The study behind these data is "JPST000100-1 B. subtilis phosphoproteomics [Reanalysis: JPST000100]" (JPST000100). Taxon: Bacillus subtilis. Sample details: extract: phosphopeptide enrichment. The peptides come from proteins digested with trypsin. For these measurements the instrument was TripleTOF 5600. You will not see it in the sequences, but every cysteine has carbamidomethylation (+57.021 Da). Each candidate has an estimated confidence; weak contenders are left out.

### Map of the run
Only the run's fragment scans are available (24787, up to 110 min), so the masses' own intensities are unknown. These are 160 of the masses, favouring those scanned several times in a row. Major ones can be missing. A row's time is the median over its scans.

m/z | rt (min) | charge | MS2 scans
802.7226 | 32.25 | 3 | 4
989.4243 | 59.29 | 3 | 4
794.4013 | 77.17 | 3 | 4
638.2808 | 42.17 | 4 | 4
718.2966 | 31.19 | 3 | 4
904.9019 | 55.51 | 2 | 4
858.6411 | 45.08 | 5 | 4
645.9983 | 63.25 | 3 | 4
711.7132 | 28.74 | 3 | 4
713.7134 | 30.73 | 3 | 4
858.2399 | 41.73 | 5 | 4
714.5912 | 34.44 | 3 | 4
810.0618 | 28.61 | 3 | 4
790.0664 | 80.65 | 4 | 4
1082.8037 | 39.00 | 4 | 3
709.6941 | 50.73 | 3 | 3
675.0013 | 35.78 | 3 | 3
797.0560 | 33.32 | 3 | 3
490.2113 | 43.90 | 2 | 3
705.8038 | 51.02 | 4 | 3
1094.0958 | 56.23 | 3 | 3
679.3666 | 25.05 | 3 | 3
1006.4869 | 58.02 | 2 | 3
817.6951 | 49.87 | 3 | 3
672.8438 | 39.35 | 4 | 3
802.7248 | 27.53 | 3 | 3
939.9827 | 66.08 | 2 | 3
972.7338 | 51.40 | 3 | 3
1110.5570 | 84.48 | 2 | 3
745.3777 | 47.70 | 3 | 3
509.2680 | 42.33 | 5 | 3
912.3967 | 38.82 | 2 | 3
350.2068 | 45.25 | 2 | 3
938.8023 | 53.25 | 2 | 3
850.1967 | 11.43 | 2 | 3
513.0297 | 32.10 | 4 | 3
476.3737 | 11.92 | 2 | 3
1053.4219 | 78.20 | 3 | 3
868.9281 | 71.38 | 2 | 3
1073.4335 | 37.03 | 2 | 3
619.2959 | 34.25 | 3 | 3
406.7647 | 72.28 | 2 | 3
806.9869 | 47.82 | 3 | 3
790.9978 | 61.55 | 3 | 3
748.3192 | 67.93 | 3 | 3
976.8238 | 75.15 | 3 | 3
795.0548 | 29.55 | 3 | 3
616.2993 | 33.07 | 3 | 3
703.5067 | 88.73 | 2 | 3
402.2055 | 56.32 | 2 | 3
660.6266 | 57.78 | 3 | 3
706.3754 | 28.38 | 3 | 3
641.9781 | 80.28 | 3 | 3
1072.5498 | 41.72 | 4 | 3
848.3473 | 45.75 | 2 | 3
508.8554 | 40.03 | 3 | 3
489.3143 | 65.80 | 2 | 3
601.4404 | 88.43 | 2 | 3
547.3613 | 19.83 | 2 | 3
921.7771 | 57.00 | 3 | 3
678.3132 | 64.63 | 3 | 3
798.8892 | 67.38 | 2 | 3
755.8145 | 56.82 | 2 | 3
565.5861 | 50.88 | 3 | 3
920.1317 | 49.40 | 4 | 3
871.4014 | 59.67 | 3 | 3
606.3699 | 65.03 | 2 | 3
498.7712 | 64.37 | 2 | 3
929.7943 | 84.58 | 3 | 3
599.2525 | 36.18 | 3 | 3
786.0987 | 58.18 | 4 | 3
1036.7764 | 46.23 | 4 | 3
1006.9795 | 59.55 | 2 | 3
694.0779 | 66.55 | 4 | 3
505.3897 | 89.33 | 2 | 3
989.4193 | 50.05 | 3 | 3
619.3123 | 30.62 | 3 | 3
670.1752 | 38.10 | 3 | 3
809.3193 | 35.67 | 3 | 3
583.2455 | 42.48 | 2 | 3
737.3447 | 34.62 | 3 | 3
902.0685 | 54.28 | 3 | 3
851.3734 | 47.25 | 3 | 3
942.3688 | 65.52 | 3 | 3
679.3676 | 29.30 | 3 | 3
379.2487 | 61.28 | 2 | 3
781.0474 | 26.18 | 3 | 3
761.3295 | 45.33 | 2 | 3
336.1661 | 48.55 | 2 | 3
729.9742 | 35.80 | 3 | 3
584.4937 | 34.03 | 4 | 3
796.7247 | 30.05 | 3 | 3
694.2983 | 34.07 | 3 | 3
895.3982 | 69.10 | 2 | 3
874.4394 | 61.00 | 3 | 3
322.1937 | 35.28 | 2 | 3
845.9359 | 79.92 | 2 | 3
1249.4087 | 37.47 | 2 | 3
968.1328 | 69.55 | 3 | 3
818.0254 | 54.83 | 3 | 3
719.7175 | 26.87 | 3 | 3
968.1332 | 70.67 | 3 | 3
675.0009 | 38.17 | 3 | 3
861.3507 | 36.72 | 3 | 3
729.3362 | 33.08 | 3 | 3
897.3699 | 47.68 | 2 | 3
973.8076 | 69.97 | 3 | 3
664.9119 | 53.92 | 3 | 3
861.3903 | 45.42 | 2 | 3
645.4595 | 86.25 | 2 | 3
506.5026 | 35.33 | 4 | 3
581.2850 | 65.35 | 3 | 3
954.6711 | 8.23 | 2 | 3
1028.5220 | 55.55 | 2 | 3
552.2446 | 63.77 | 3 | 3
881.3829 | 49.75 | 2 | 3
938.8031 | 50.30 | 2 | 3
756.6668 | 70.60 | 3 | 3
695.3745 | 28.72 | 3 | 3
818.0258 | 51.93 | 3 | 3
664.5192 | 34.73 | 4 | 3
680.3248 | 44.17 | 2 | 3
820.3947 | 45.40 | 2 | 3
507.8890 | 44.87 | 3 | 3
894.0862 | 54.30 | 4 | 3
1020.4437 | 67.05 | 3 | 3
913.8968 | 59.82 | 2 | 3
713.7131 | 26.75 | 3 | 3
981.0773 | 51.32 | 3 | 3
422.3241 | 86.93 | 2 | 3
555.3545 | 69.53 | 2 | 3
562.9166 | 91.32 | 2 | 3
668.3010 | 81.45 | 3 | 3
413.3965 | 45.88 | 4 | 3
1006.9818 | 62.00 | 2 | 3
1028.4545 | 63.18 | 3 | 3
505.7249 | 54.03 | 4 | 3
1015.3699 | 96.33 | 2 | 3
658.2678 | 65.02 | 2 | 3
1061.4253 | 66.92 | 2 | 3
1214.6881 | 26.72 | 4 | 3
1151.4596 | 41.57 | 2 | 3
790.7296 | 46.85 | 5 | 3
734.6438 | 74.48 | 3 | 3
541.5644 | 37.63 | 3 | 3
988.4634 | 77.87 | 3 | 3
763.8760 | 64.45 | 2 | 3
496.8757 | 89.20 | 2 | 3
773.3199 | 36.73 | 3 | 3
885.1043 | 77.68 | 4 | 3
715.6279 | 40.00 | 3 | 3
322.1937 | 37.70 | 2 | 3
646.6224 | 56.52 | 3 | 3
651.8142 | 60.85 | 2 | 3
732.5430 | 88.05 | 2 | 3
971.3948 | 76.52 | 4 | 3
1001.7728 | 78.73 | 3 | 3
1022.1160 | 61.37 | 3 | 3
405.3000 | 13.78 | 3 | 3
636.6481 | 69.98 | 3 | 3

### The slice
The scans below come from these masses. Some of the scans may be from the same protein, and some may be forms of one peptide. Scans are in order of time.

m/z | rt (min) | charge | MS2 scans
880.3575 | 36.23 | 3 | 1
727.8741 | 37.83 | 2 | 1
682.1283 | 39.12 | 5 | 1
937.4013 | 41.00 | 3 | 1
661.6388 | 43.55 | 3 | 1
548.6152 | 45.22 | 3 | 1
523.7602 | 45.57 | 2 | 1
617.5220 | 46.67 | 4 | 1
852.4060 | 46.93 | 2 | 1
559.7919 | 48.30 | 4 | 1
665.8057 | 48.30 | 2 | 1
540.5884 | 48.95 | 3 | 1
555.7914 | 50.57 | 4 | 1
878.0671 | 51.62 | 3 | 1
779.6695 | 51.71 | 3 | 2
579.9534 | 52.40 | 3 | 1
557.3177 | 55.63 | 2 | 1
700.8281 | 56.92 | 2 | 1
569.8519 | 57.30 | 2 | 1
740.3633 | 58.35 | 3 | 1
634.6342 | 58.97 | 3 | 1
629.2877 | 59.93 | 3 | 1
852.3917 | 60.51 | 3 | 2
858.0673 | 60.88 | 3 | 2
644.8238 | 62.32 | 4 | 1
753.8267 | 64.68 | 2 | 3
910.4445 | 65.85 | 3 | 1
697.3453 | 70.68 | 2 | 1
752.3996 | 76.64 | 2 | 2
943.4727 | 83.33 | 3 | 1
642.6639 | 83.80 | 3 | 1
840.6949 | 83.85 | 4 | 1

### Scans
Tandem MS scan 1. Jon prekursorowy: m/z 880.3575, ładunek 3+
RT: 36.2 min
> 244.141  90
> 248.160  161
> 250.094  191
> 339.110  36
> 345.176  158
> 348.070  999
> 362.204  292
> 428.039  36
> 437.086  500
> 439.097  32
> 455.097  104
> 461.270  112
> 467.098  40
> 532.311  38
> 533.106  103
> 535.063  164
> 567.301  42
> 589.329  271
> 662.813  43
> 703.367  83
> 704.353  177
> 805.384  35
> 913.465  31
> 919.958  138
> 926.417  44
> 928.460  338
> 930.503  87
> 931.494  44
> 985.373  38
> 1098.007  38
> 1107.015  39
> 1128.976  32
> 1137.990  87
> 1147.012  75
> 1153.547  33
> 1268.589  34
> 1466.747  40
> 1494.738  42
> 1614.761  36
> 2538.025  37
Candidate: no reliable match

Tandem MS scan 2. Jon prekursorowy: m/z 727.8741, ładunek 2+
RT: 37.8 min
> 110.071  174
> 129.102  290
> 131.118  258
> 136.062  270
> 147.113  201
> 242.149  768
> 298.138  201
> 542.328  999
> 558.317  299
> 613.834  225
Candidate: IQYGGS(ph)VKPANIK 85%
Fragment annotation:
129.102 y1-H2O
147.113 y1
242.149 b2
542.328 y5
558.317 y11-H3PO4++

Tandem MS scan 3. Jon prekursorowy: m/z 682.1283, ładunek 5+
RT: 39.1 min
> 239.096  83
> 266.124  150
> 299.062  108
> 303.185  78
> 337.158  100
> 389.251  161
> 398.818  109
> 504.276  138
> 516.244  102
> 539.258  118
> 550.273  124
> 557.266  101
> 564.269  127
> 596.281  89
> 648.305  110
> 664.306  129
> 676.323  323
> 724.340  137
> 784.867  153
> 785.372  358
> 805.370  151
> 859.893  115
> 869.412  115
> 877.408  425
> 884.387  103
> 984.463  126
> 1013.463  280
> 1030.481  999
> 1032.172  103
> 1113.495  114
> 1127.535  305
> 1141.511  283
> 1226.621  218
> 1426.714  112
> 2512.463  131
Candidate: AEIENNLEREEVVQGQTTAHQPQEGDDNKK 90%
Fragment annotation:
266.124 internal HQ
389.251 y3
504.276 y4
648.305 y11++
664.306 b11++
676.323 y6
784.867 y14++
805.370 y7
877.408 y16++
1013.463 y9-NH3
1030.481 y9
1141.511 y10-NH3

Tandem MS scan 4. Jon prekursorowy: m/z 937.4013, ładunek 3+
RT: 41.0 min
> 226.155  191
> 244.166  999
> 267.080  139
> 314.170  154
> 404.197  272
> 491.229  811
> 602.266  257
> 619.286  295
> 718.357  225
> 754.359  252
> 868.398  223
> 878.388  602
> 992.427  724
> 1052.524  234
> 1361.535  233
Candidate: LEALMDEGGLQDCGNSQNCVQSCPK 90%
Fragment annotation:
226.155 y2-H2O
244.166 y2
314.170 b3
404.197 y3
491.229 y4
602.266 y5-NH3
619.286 y5
718.357 y6
878.388 y7
992.427 y8

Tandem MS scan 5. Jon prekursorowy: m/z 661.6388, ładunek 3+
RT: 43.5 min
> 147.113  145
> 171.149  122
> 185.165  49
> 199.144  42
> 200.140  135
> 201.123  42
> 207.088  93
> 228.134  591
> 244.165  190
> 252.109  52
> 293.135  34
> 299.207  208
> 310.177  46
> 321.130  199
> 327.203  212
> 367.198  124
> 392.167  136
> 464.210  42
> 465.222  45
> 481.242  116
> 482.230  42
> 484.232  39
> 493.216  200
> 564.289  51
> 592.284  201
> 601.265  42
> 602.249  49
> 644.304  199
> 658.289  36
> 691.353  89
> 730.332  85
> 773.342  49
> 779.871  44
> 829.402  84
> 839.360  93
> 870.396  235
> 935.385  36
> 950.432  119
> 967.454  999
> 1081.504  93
Candidate: GGIVVT(ph)ASHNPPEYNGYK 55%; else GGIVVTAS(ph)HNPPEYNGYK 40%
Fragment annotation for the leading candidate:
147.113 y1
171.149 internal VV-CO
199.144 internal VV
200.140 a3
228.134 b3
252.109 internal HN
299.207 a4
310.177 y2
327.203 b4
367.198 y3
464.210 y4-NH3
481.242 y4
484.232 y8++
601.265 y10-NH3++
644.304 y5
658.289 internal PPEYNG
730.332 y13-H3PO4++
773.342 y6
779.871 y14-H3PO4++
829.402 y15-H3PO4++
870.396 y7
950.432 y8-NH3
967.454 y8
1081.504 y9

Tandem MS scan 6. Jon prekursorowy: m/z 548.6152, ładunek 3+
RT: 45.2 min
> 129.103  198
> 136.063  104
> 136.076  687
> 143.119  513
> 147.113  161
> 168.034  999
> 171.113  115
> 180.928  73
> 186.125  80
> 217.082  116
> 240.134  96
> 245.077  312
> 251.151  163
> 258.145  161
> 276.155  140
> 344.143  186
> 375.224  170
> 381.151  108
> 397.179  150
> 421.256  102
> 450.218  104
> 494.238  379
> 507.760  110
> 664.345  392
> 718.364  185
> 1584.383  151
Candidate: AVIHQDVYDEVVEK 99%
Fragment annotation:
129.103 y1-H2O
136.076 immonium Y
143.119 a2
147.113 y1
171.113 b2
217.082 internal DE-CO
245.077 internal DE
251.151 internal IH
258.145 y2-H2O
276.155 y2
344.143 internal DEV
375.224 y3
381.151 internal HQD
421.256 b4
494.238 internal IHQD
664.345 b6
718.364 y6

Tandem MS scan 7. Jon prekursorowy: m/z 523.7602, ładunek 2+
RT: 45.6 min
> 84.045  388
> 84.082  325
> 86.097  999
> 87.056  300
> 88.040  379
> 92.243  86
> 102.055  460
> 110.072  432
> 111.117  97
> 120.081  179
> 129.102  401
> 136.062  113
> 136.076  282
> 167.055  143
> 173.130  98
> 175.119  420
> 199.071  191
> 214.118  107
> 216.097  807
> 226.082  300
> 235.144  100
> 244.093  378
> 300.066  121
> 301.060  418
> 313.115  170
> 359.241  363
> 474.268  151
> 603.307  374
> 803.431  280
Candidate: NESLEDALR 99%
Fragment annotation:
84.045 immonium E-H2O
86.097 immonium L/I
87.056 a1
88.040 immonium D
102.055 immonium E
175.119 y1
216.097 a2
226.082 b2-H2O
244.093 b2
313.115 b3-H2O
359.241 y3
474.268 y4
603.307 y5
803.431 y7

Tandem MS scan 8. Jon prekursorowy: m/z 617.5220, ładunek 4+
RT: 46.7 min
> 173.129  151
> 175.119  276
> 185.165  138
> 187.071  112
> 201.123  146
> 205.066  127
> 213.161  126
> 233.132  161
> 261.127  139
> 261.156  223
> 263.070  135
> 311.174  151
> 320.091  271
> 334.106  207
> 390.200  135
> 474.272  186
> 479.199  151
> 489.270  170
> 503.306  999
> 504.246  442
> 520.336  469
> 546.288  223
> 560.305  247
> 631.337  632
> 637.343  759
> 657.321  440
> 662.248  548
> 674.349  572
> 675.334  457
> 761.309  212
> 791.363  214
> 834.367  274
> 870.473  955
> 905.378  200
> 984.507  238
Candidate: AM(ox)DAEAGVM(ox)IS(ph)ASHNPVQDNGIK 65%; else AM(ox)DAEAGVM(ox)ISAS(ph)HNPVQDNGIK 25%
Fragment annotation for the leading candidate:
334.106 b3
546.288 y5
657.321 y6-NH3
662.248 b7
674.349 y6
761.309 b8
870.473 y8
984.507 y9

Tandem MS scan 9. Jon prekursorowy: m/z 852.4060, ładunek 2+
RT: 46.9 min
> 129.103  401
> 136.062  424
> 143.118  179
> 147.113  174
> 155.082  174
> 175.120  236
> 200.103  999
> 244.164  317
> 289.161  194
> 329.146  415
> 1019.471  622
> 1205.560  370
Candidate: AQEAVDAGITCLGENR 90%
Fragment annotation:
175.120 y1
200.103 b2
289.161 y2
329.146 b3
1205.560 y11

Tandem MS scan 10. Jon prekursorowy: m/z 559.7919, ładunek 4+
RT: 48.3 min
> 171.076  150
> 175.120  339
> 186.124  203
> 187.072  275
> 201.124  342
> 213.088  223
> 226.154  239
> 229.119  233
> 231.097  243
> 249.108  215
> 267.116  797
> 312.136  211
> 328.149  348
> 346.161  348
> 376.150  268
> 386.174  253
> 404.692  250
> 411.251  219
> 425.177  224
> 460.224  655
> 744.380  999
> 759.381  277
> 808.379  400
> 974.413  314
Candidate: GKPKPDYLISTEVSM(ox)YHVR 90%
Fragment annotation:
175.120 y1
186.124 b2
376.150 internal PDY
404.692 y6++
411.251 y3
744.380 y6-CH4SO
808.379 y6

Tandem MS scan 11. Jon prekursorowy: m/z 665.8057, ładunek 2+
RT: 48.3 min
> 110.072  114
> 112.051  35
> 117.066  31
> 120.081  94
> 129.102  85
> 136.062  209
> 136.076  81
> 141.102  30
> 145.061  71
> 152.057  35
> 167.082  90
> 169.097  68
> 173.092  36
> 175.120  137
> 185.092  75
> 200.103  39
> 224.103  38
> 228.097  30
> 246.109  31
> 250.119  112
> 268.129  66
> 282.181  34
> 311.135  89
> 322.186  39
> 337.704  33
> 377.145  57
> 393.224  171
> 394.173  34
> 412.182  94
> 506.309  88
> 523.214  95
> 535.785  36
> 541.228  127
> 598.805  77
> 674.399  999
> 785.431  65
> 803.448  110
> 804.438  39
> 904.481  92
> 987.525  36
Candidate: SGTT(ph)TEPAIAFR 90%; else SGT(ph)TTEPAIAFR 5%
Fragment annotation for the leading candidate:
117.066 a2
120.081 immonium F
141.102 internal PA-CO
145.061 b2
169.097 internal PA
175.120 y1
228.097 b3-H2O
246.109 b3
282.181 internal PAI
322.186 y2
337.704 y6++
393.224 y3
506.309 y4
674.399 y6
785.431 y7-H2O
803.448 y7
904.481 y8
987.525 y9-H3PO4

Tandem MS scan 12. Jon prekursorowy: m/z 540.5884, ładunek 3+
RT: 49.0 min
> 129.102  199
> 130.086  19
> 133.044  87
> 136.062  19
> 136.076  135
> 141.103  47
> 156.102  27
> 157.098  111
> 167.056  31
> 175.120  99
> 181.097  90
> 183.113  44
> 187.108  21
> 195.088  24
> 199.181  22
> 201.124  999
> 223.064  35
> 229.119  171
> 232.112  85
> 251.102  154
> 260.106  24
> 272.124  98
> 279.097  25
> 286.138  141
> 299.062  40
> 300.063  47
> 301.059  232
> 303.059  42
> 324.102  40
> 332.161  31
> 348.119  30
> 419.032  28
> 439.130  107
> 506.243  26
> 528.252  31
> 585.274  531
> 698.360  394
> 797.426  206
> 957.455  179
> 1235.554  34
Candidate: DLGVDYCVIGHSER 99%
Fragment annotation:
129.102 internal GV-CO
133.044 immonium C(cam)
136.076 immonium Y
157.098 internal GV
175.120 y1
195.088 internal GH
201.124 a2
229.119 b2
232.112 internal CV-CO
251.102 internal DY-CO
260.106 internal CV
272.124 internal GVD
279.097 internal DY
286.138 b3
324.102 internal YC
439.130 internal DYC
528.252 y4
585.274 y5
698.360 y6
797.426 y7
957.455 y8
1235.554 y10

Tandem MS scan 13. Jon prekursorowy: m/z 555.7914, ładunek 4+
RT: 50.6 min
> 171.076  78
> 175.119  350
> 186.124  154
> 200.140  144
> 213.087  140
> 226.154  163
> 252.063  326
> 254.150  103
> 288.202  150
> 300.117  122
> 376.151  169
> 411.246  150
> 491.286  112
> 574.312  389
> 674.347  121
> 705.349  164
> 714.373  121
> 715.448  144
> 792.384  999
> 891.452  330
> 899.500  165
Compared with scan 10, the neutral mass is about 16.00 Da lighter. Recurring here: that scan's b2, y1 and y3. Moved by the same mass: that scan's y6 to 792.384.
Candidate: GKPKPDYLISTEVSMYHVR 90%
Fragment annotation:
175.119 y1
186.124 b2
213.087 internal PD
226.154 internal KP
376.151 internal PDY
411.246 y3
574.312 y4
705.349 y5
792.384 y6
891.452 y7
899.500 b8

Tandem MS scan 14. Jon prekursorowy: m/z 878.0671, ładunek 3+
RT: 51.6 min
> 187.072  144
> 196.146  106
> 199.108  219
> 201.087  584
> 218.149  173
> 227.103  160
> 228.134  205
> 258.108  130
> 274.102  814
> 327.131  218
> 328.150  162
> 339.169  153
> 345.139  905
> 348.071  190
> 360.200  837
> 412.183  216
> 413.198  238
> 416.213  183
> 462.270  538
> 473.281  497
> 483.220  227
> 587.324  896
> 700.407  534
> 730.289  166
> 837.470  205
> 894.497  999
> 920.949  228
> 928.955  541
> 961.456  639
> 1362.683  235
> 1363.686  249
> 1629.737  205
Candidate: SGEAVGLPEGQM(ox)GNS(ph)EVGHLNIGAGR 90%
Fragment annotation:
187.072 internal GE
199.108 internal PE-CO
201.087 internal EA
227.103 internal PE
228.134 internal LN
258.108 internal GEA
274.102 b3
327.131 b4-H2O
345.139 b4
360.200 y4
412.183 internal PEGQ
473.281 y5
483.220 b6-H2O
587.324 y6
700.407 y7
837.470 y8
1362.683 y14-H3PO4
1363.686 y14-H3PO4 isotope

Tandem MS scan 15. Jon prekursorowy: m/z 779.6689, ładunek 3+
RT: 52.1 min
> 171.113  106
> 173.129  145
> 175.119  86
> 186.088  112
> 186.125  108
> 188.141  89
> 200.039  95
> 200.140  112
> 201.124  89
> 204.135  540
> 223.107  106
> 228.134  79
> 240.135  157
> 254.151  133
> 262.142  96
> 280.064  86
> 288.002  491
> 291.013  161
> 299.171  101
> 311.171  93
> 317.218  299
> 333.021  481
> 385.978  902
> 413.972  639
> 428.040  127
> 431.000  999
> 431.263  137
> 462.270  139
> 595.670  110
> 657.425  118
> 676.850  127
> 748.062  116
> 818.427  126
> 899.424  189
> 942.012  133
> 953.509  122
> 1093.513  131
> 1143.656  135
Candidate: no peptide assigned

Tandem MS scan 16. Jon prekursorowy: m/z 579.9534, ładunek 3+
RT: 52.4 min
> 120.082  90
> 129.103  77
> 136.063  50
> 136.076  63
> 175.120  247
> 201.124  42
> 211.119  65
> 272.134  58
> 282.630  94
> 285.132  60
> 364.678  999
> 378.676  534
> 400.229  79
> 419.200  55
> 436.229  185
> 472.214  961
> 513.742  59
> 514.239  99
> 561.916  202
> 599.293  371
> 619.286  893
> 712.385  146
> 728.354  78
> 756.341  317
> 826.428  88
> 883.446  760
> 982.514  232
Candidate: AREDFHVGNLYFNR 99%
Fragment annotation:
120.082 immonium F
136.076 immonium Y
175.120 y1
211.119 b2-NH3
272.134 y2-NH3
378.676 b6++
419.200 y3-NH3
436.229 y3
472.214 b4
513.742 b9++
599.293 y4
619.286 b5
712.385 y5
728.354 a6
756.341 b6
826.428 y6
883.446 y7
982.514 y8

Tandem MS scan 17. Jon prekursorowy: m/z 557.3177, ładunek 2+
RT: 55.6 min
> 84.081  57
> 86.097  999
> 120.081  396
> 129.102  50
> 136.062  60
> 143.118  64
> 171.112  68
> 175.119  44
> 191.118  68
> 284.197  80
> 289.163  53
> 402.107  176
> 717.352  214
Candidate: IGLLGLEENR 99%
Fragment annotation:
86.097 immonium L/I
143.118 a2
171.112 b2
175.119 y1
284.197 b3
289.163 y2
717.352 y6

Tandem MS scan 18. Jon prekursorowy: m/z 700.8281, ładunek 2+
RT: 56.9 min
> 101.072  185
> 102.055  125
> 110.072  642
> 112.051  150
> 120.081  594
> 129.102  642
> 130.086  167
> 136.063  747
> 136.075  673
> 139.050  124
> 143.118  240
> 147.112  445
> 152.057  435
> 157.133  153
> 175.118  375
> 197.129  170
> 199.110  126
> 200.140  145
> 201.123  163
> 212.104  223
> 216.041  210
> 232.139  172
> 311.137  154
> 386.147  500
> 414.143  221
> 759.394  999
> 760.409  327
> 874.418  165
Candidate: Y(ph)GIIDPLTSEGR 45%
Fragment annotation:
102.055 immonium E
136.075 immonium Y
175.118 y1
216.041 a1
232.139 y2
386.147 a3
414.143 b3
759.394 y7
874.418 y8

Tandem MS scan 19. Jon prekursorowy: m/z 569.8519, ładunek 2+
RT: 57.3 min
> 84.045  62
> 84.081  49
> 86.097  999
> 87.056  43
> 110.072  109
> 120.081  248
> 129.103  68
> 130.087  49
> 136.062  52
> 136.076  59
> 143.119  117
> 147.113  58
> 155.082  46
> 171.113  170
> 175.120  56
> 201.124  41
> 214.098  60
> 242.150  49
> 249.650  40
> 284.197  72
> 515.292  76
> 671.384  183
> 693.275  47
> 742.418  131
Candidate: GILLAGVPGVSR 99%
Fragment annotation:
86.097 immonium L/I
143.119 a2
155.082 internal PG
171.113 b2
175.120 y1
242.150 internal LAG
284.197 b3
515.292 y5
671.384 y7
742.418 y8

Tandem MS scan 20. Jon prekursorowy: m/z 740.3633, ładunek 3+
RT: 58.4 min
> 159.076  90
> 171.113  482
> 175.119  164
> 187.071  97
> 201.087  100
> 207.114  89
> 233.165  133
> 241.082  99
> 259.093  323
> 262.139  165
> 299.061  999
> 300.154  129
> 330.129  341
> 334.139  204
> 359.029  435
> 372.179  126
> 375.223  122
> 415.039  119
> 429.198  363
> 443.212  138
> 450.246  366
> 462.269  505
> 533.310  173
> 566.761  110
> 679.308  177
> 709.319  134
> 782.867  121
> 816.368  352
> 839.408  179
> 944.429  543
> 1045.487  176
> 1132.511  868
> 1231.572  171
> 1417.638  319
Candidate: VAEEIIFGEVSTGAHNDFQR 99%
Fragment annotation:
159.076 internal TG
171.113 b2
175.119 y1
187.071 internal GE
201.087 internal AE
241.082 internal EE-H2O
259.093 internal EE
300.154 b3
330.129 internal AEE
334.139 internal FGE
372.179 internal EEI
429.198 b4
443.212 internal AEEI
450.246 y3
566.761 y10++
679.308 y5
709.319 y13++
782.867 y14++
816.368 y6
839.408 y15++
944.429 y8
1045.487 y9
1132.511 y10
1231.572 y11
1417.638 y13

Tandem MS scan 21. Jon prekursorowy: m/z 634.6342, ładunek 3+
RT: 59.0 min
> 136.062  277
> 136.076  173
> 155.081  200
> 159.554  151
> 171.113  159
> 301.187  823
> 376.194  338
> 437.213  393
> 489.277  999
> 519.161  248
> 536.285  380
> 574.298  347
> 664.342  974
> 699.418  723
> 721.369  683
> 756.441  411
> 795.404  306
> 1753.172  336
Candidate: DALHVQMADEAFCIGPK 90%
Fragment annotation:
155.081 internal GP
171.113 internal IG
301.187 y3
437.213 b4
536.285 b5
574.298 y5
664.342 b6
721.369 y6
Apparently also in the isolation window: KQELEFELEGPIISNR/3 at m/z 634.67, with y3 376.194, y4 489.277, y6 699.418, y7 756.441

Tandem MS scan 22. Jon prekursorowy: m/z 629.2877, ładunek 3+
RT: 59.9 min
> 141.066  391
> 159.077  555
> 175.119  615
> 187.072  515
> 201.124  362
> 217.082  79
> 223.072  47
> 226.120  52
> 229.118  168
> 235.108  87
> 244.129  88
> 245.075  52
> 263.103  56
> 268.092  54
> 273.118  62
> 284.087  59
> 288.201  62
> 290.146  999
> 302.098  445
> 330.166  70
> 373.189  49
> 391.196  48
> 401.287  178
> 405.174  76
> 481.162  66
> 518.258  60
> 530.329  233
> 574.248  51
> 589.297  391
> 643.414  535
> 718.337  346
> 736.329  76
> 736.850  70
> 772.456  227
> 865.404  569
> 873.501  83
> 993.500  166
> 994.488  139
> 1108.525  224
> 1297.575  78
Candidate: GEDLTDFDKFEALDDR 99%
Fragment annotation:
159.077 a2
175.119 y1
187.072 b2
201.124 internal DL-CO
217.082 internal TD
229.118 internal DL
235.108 internal DF-CO
244.129 internal DK
245.075 internal ED
263.103 internal DF
273.118 y2-NH3
284.087 b3-H2O
290.146 y2
302.098 b3
330.166 internal DLT
391.196 internal FDK
405.174 y3
518.258 y4
589.297 y5
718.337 y6
865.404 y7
993.500 y8
1108.525 y9

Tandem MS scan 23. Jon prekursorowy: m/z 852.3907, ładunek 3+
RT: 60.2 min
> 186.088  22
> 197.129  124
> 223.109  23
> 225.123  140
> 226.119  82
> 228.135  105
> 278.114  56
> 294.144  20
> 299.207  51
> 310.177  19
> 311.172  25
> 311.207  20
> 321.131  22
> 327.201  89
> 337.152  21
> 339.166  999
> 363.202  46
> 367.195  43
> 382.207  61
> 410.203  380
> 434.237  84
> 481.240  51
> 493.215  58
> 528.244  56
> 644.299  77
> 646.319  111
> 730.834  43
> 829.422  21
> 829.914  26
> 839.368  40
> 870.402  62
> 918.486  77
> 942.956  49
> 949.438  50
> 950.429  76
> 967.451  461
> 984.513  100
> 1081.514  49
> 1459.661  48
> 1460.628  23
Candidate: (pyro)-QLNAYGGIVVTAS(ph)HNPPEYNGYK 70%; else (pyro)-QLNAYGGIVVT(ph)ASHNPPEYNGYK 25%
Fragment annotation for the leading candidate:
186.088 internal NA
197.129 a2
225.123 b2
228.135 internal LN
278.114 internal YN
310.177 y2
311.172 a3
327.201 internal GGIV
339.166 b3
367.195 y3
382.207 a4
410.203 b4
481.240 y4
644.299 y5
870.402 y7
942.956 y18-H3PO4++
949.438 y8-H2O
950.429 y8-NH3
967.451 y8
1459.661 y13-H3PO4

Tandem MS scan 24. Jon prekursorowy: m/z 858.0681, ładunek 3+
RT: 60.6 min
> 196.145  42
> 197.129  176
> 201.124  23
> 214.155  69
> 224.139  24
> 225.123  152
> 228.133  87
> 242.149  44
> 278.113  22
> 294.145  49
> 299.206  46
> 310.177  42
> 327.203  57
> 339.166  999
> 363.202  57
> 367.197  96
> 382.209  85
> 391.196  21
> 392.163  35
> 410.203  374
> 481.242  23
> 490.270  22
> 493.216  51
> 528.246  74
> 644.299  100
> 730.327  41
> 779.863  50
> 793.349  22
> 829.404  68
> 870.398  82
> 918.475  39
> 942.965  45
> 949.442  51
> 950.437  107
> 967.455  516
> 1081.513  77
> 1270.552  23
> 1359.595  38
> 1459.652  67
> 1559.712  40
Candidate: QLNAYGGIVVT(ph)ASHNPPEYNGYK 55%; else QLNAYGGIVVTAS(ph)HNPPEYNGYK 45%
Fragment annotation for the leading candidate:
214.155 a2
224.139 b2-H2O
225.123 b2-NH3
228.133 internal LN
242.149 b2
278.113 internal YN
310.177 y2
327.203 internal GGIV
339.166 b3-NH3
367.197 y3
391.196 internal YGGI
410.203 b4-NH3
481.242 y4
644.299 y5
730.327 y13-H3PO4++
779.863 y14-H3PO4++
829.404 y15-H3PO4++
870.398 y7
942.965 y18-H3PO4++
949.442 y8-H2O
950.437 y8-NH3
967.455 y8
1359.595 y12-NH3
1459.652 y13-H3PO4

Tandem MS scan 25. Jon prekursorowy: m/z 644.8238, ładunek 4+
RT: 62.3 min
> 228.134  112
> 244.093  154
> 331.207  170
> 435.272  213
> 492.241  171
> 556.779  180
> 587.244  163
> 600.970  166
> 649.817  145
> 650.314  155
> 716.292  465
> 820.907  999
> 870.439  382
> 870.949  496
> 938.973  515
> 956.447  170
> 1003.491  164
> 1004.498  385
Candidate: LNETIEHVTQLADRYEFGEVGR 90%
Fragment annotation:
228.134 b2
244.093 internal NE
331.207 y3
556.779 y9++
649.817 y11++
650.314 y11++ isotope
820.907 y14++
870.439 y15++
938.973 y16++
956.447 y8
1003.491 y17++

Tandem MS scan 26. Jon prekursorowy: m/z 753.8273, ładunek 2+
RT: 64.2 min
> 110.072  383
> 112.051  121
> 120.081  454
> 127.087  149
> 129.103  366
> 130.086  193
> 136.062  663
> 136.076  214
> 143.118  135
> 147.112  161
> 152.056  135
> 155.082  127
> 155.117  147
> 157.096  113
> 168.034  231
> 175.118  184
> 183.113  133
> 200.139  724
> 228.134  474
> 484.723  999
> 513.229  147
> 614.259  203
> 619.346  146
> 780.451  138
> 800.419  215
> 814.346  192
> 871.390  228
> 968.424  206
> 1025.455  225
Candidate: unassigned

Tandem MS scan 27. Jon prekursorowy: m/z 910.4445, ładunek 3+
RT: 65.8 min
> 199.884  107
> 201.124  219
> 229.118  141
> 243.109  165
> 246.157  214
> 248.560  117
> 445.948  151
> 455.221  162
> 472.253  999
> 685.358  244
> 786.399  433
Candidate: VTVEYYGAQTPLNQLS(ph)SINVPEAR 20%; else VTVEYYGAQTPLNQLSS(ph)INVPEAR 15%; else VTVEYYGAQT(ph)PLNQLSSINVPEAR 10%; else VTVEY(ph)YGAQTPLNQLSSINVPEAR 10%
Fragment annotation for the leading candidate:
201.124 b2
229.118 internal VE
243.109 internal NQ
246.157 y2
455.221 y4-NH3
472.253 y4
685.358 y6

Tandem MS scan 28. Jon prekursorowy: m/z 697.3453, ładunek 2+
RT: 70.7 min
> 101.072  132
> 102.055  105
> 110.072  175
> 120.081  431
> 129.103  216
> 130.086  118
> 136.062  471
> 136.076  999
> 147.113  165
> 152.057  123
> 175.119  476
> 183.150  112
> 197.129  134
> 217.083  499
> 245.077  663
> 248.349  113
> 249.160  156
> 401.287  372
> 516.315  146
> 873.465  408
Candidate: DEYIEIDDLLR 99%
Fragment annotation:
102.055 immonium E
136.076 immonium Y
175.119 y1
217.083 a2
245.077 b2
401.287 y3
516.315 y4
873.465 y7

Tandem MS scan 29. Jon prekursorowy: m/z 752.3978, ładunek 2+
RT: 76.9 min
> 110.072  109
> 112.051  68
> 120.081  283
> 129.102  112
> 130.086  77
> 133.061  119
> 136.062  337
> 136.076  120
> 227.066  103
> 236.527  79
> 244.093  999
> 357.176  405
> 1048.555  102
Candidate: DQLVPFMEGLLNK 90%
Fragment annotation:
120.081 immonium F
129.102 y1-H2O
130.086 y1-NH3
227.066 b2-NH3
244.093 b2
357.176 b3
1048.555 y9

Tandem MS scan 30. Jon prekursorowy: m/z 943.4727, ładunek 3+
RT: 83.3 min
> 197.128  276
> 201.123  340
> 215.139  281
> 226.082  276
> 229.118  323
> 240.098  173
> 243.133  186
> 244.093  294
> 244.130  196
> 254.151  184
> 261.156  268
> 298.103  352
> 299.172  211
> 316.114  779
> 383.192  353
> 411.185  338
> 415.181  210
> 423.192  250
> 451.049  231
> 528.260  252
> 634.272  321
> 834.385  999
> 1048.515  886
Candidate: EADIVIEQVNAIENELTITVDEENK 90%
Fragment annotation:
197.128 internal LT-H2O
201.123 internal TV
215.139 internal LT
226.082 internal EN-H2O
229.118 internal DI
243.133 internal IE
244.093 internal EN
244.130 y2-NH3
261.156 y2
298.103 b3-H2O
299.172 internal NAI
316.114 b3
411.185 b4-H2O
634.272 y5
834.385 y7
1048.515 y9

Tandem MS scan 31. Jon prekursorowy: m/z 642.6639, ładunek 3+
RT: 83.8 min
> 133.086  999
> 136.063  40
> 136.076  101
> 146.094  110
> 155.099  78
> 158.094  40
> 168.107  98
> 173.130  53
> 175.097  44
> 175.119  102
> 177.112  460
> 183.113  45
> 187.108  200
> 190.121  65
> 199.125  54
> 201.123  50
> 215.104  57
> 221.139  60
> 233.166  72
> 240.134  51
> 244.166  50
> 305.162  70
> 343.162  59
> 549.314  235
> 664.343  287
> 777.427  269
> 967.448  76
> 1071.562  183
Candidate: DVQGQDVLFFIDNIFR 90%
Fragment annotation:
158.094 y1-NH3
175.119 y1
187.108 a2
215.104 b2
305.162 y2-NH3
343.162 b3
549.314 y4
664.343 y5
777.427 y6
1071.562 y8

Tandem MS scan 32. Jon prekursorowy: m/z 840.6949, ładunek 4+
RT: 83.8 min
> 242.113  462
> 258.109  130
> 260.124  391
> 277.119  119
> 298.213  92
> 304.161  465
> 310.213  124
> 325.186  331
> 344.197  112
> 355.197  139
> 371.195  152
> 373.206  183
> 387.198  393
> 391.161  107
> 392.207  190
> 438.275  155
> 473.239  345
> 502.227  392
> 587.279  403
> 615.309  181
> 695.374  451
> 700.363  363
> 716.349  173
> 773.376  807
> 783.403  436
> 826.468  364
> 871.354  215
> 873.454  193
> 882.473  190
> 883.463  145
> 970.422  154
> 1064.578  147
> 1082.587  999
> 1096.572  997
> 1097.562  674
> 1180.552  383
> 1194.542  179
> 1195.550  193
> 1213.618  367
Candidate: IALQELSAPLIPVFENITVMPLVGTIDT(ph)ER 90%
Fragment annotation:
258.109 internal QE
277.119 internal FE
298.213 b3
304.161 y2
310.213 internal IPV
344.197 internal PVF
371.195 internal LQE
387.198 y3-H3PO4
391.161 internal FEN
473.239 internal PVFE
502.227 y4-H3PO4
587.279 internal PVFEN
615.309 y5-H3PO4
700.363 internal PVFENI
716.349 y6-H3PO4
773.376 y7-H3PO4
826.468 b8
871.354 y7
970.422 y8
1082.587 y10-H3PO4
1180.552 y10
1213.618 y11-H3PO4

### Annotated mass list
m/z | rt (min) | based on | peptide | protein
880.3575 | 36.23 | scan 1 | not assigned | -
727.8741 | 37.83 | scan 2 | IQYGGS(ph)VKPANIK | tpiA
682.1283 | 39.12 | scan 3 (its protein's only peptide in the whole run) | AEIENNLEREEVVQGQTTAHQPQEGDDNKK | secA (rests on one peptide)
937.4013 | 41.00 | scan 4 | LEALMDEGGLQDCGNSQNCVQSCPK | a variant or close relative of sdhB
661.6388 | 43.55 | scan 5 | GGIVVT(ph)ASHNPPEYNGYK (site uncertain) | pgcA
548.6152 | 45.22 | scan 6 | AVIHQDVYDEVVEK | rocA
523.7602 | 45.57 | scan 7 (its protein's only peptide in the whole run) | NESLEDALR | rpsU (rests on one peptide)
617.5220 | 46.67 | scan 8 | AM(ox)DAEAGVM(ox)IS(ph)ASHNPVQDNGIK (site uncertain) | glmM
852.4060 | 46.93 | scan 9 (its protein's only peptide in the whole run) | AQEAVDAGITCLGENR | ylmE (rests on one peptide)
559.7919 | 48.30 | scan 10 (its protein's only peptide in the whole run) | GKPKPDYLISTEVSM(ox)YHVR | hmoA (rests on one peptide)
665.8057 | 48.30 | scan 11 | SGTT(ph)TEPAIAFR (site uncertain) | pgi
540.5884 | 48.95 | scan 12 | DLGVDYCVIGHSER | tpiA
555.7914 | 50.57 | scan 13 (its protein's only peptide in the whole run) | GKPKPDYLISTEVSMYHVR | hmoA (rests on one peptide)
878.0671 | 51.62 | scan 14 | SGEAVGLPEGQM(ox)GNS(ph)EVGHLNIGAGR | gpmI
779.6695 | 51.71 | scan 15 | not assigned | -
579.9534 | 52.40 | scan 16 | AREDFHVGNLYFNR | rocA
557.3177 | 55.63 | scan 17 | IGLLGLEENR | srfAA
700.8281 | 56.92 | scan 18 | Y(ph)GIIDPLTSEGR (only a guess) | gtaB, if the peptide is right
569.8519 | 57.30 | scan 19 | GILLAGVPGVSR | ald
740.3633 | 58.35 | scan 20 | VAEEIIFGEVSTGAHNDFQR | ftsH
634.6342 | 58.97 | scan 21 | DALHVQMADEAFCIGPK | accC1
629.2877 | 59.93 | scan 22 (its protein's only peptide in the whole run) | GEDLTDFDKFEALDDR | serS (rests on one peptide)
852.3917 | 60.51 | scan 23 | (pyro)-QLNAYGGIVVTAS(ph)HNPPEYNGYK (site uncertain) | pgcA
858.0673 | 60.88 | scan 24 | QLNAYGGIVVT(ph)ASHNPPEYNGYK (site uncertain) | pgcA
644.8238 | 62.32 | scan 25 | LNETIEHVTQLADRYEFGEVGR | valS
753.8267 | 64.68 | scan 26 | not assigned | -
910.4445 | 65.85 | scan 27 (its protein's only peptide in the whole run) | VTVEYYGAQTPLNQLS(ph)SINVPEAR (only a guess) | frr, if the peptide is right (rests on one peptide)
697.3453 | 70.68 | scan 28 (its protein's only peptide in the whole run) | DEYIEIDDLLR | ytjP (rests on one peptide)
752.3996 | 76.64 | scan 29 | DQLVPFMEGLLNK | gtaB
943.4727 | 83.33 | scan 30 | EADIVIEQVNAIENELTITVDEENK | pgcA
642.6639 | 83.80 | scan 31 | DVQGQDVLFFIDNIFR | atpD
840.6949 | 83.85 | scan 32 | IALQELSAPLIPVFENITVMPLVGTIDT(ph)ER | rsbRA

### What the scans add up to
- Scans 2 and 12: 2 peptides of Triosephosphate isomerase (tpiA, P27876). These scans cover residues 85-98 and 208-220 of its 253 residues.
- Scans 5, 23, 24 and 30: 3 peptides of Phosphoglucomutase (pgcA, P18159). These scans cover residues 134-156 and 169-193 of its 581 residues.
- Scans 6 and 16: 2 peptides of 1-pyrroline-5-carboxylate dehydrogenase (rocA, P39634). These scans cover residues 326-339 and 459-472 of its 515 residues.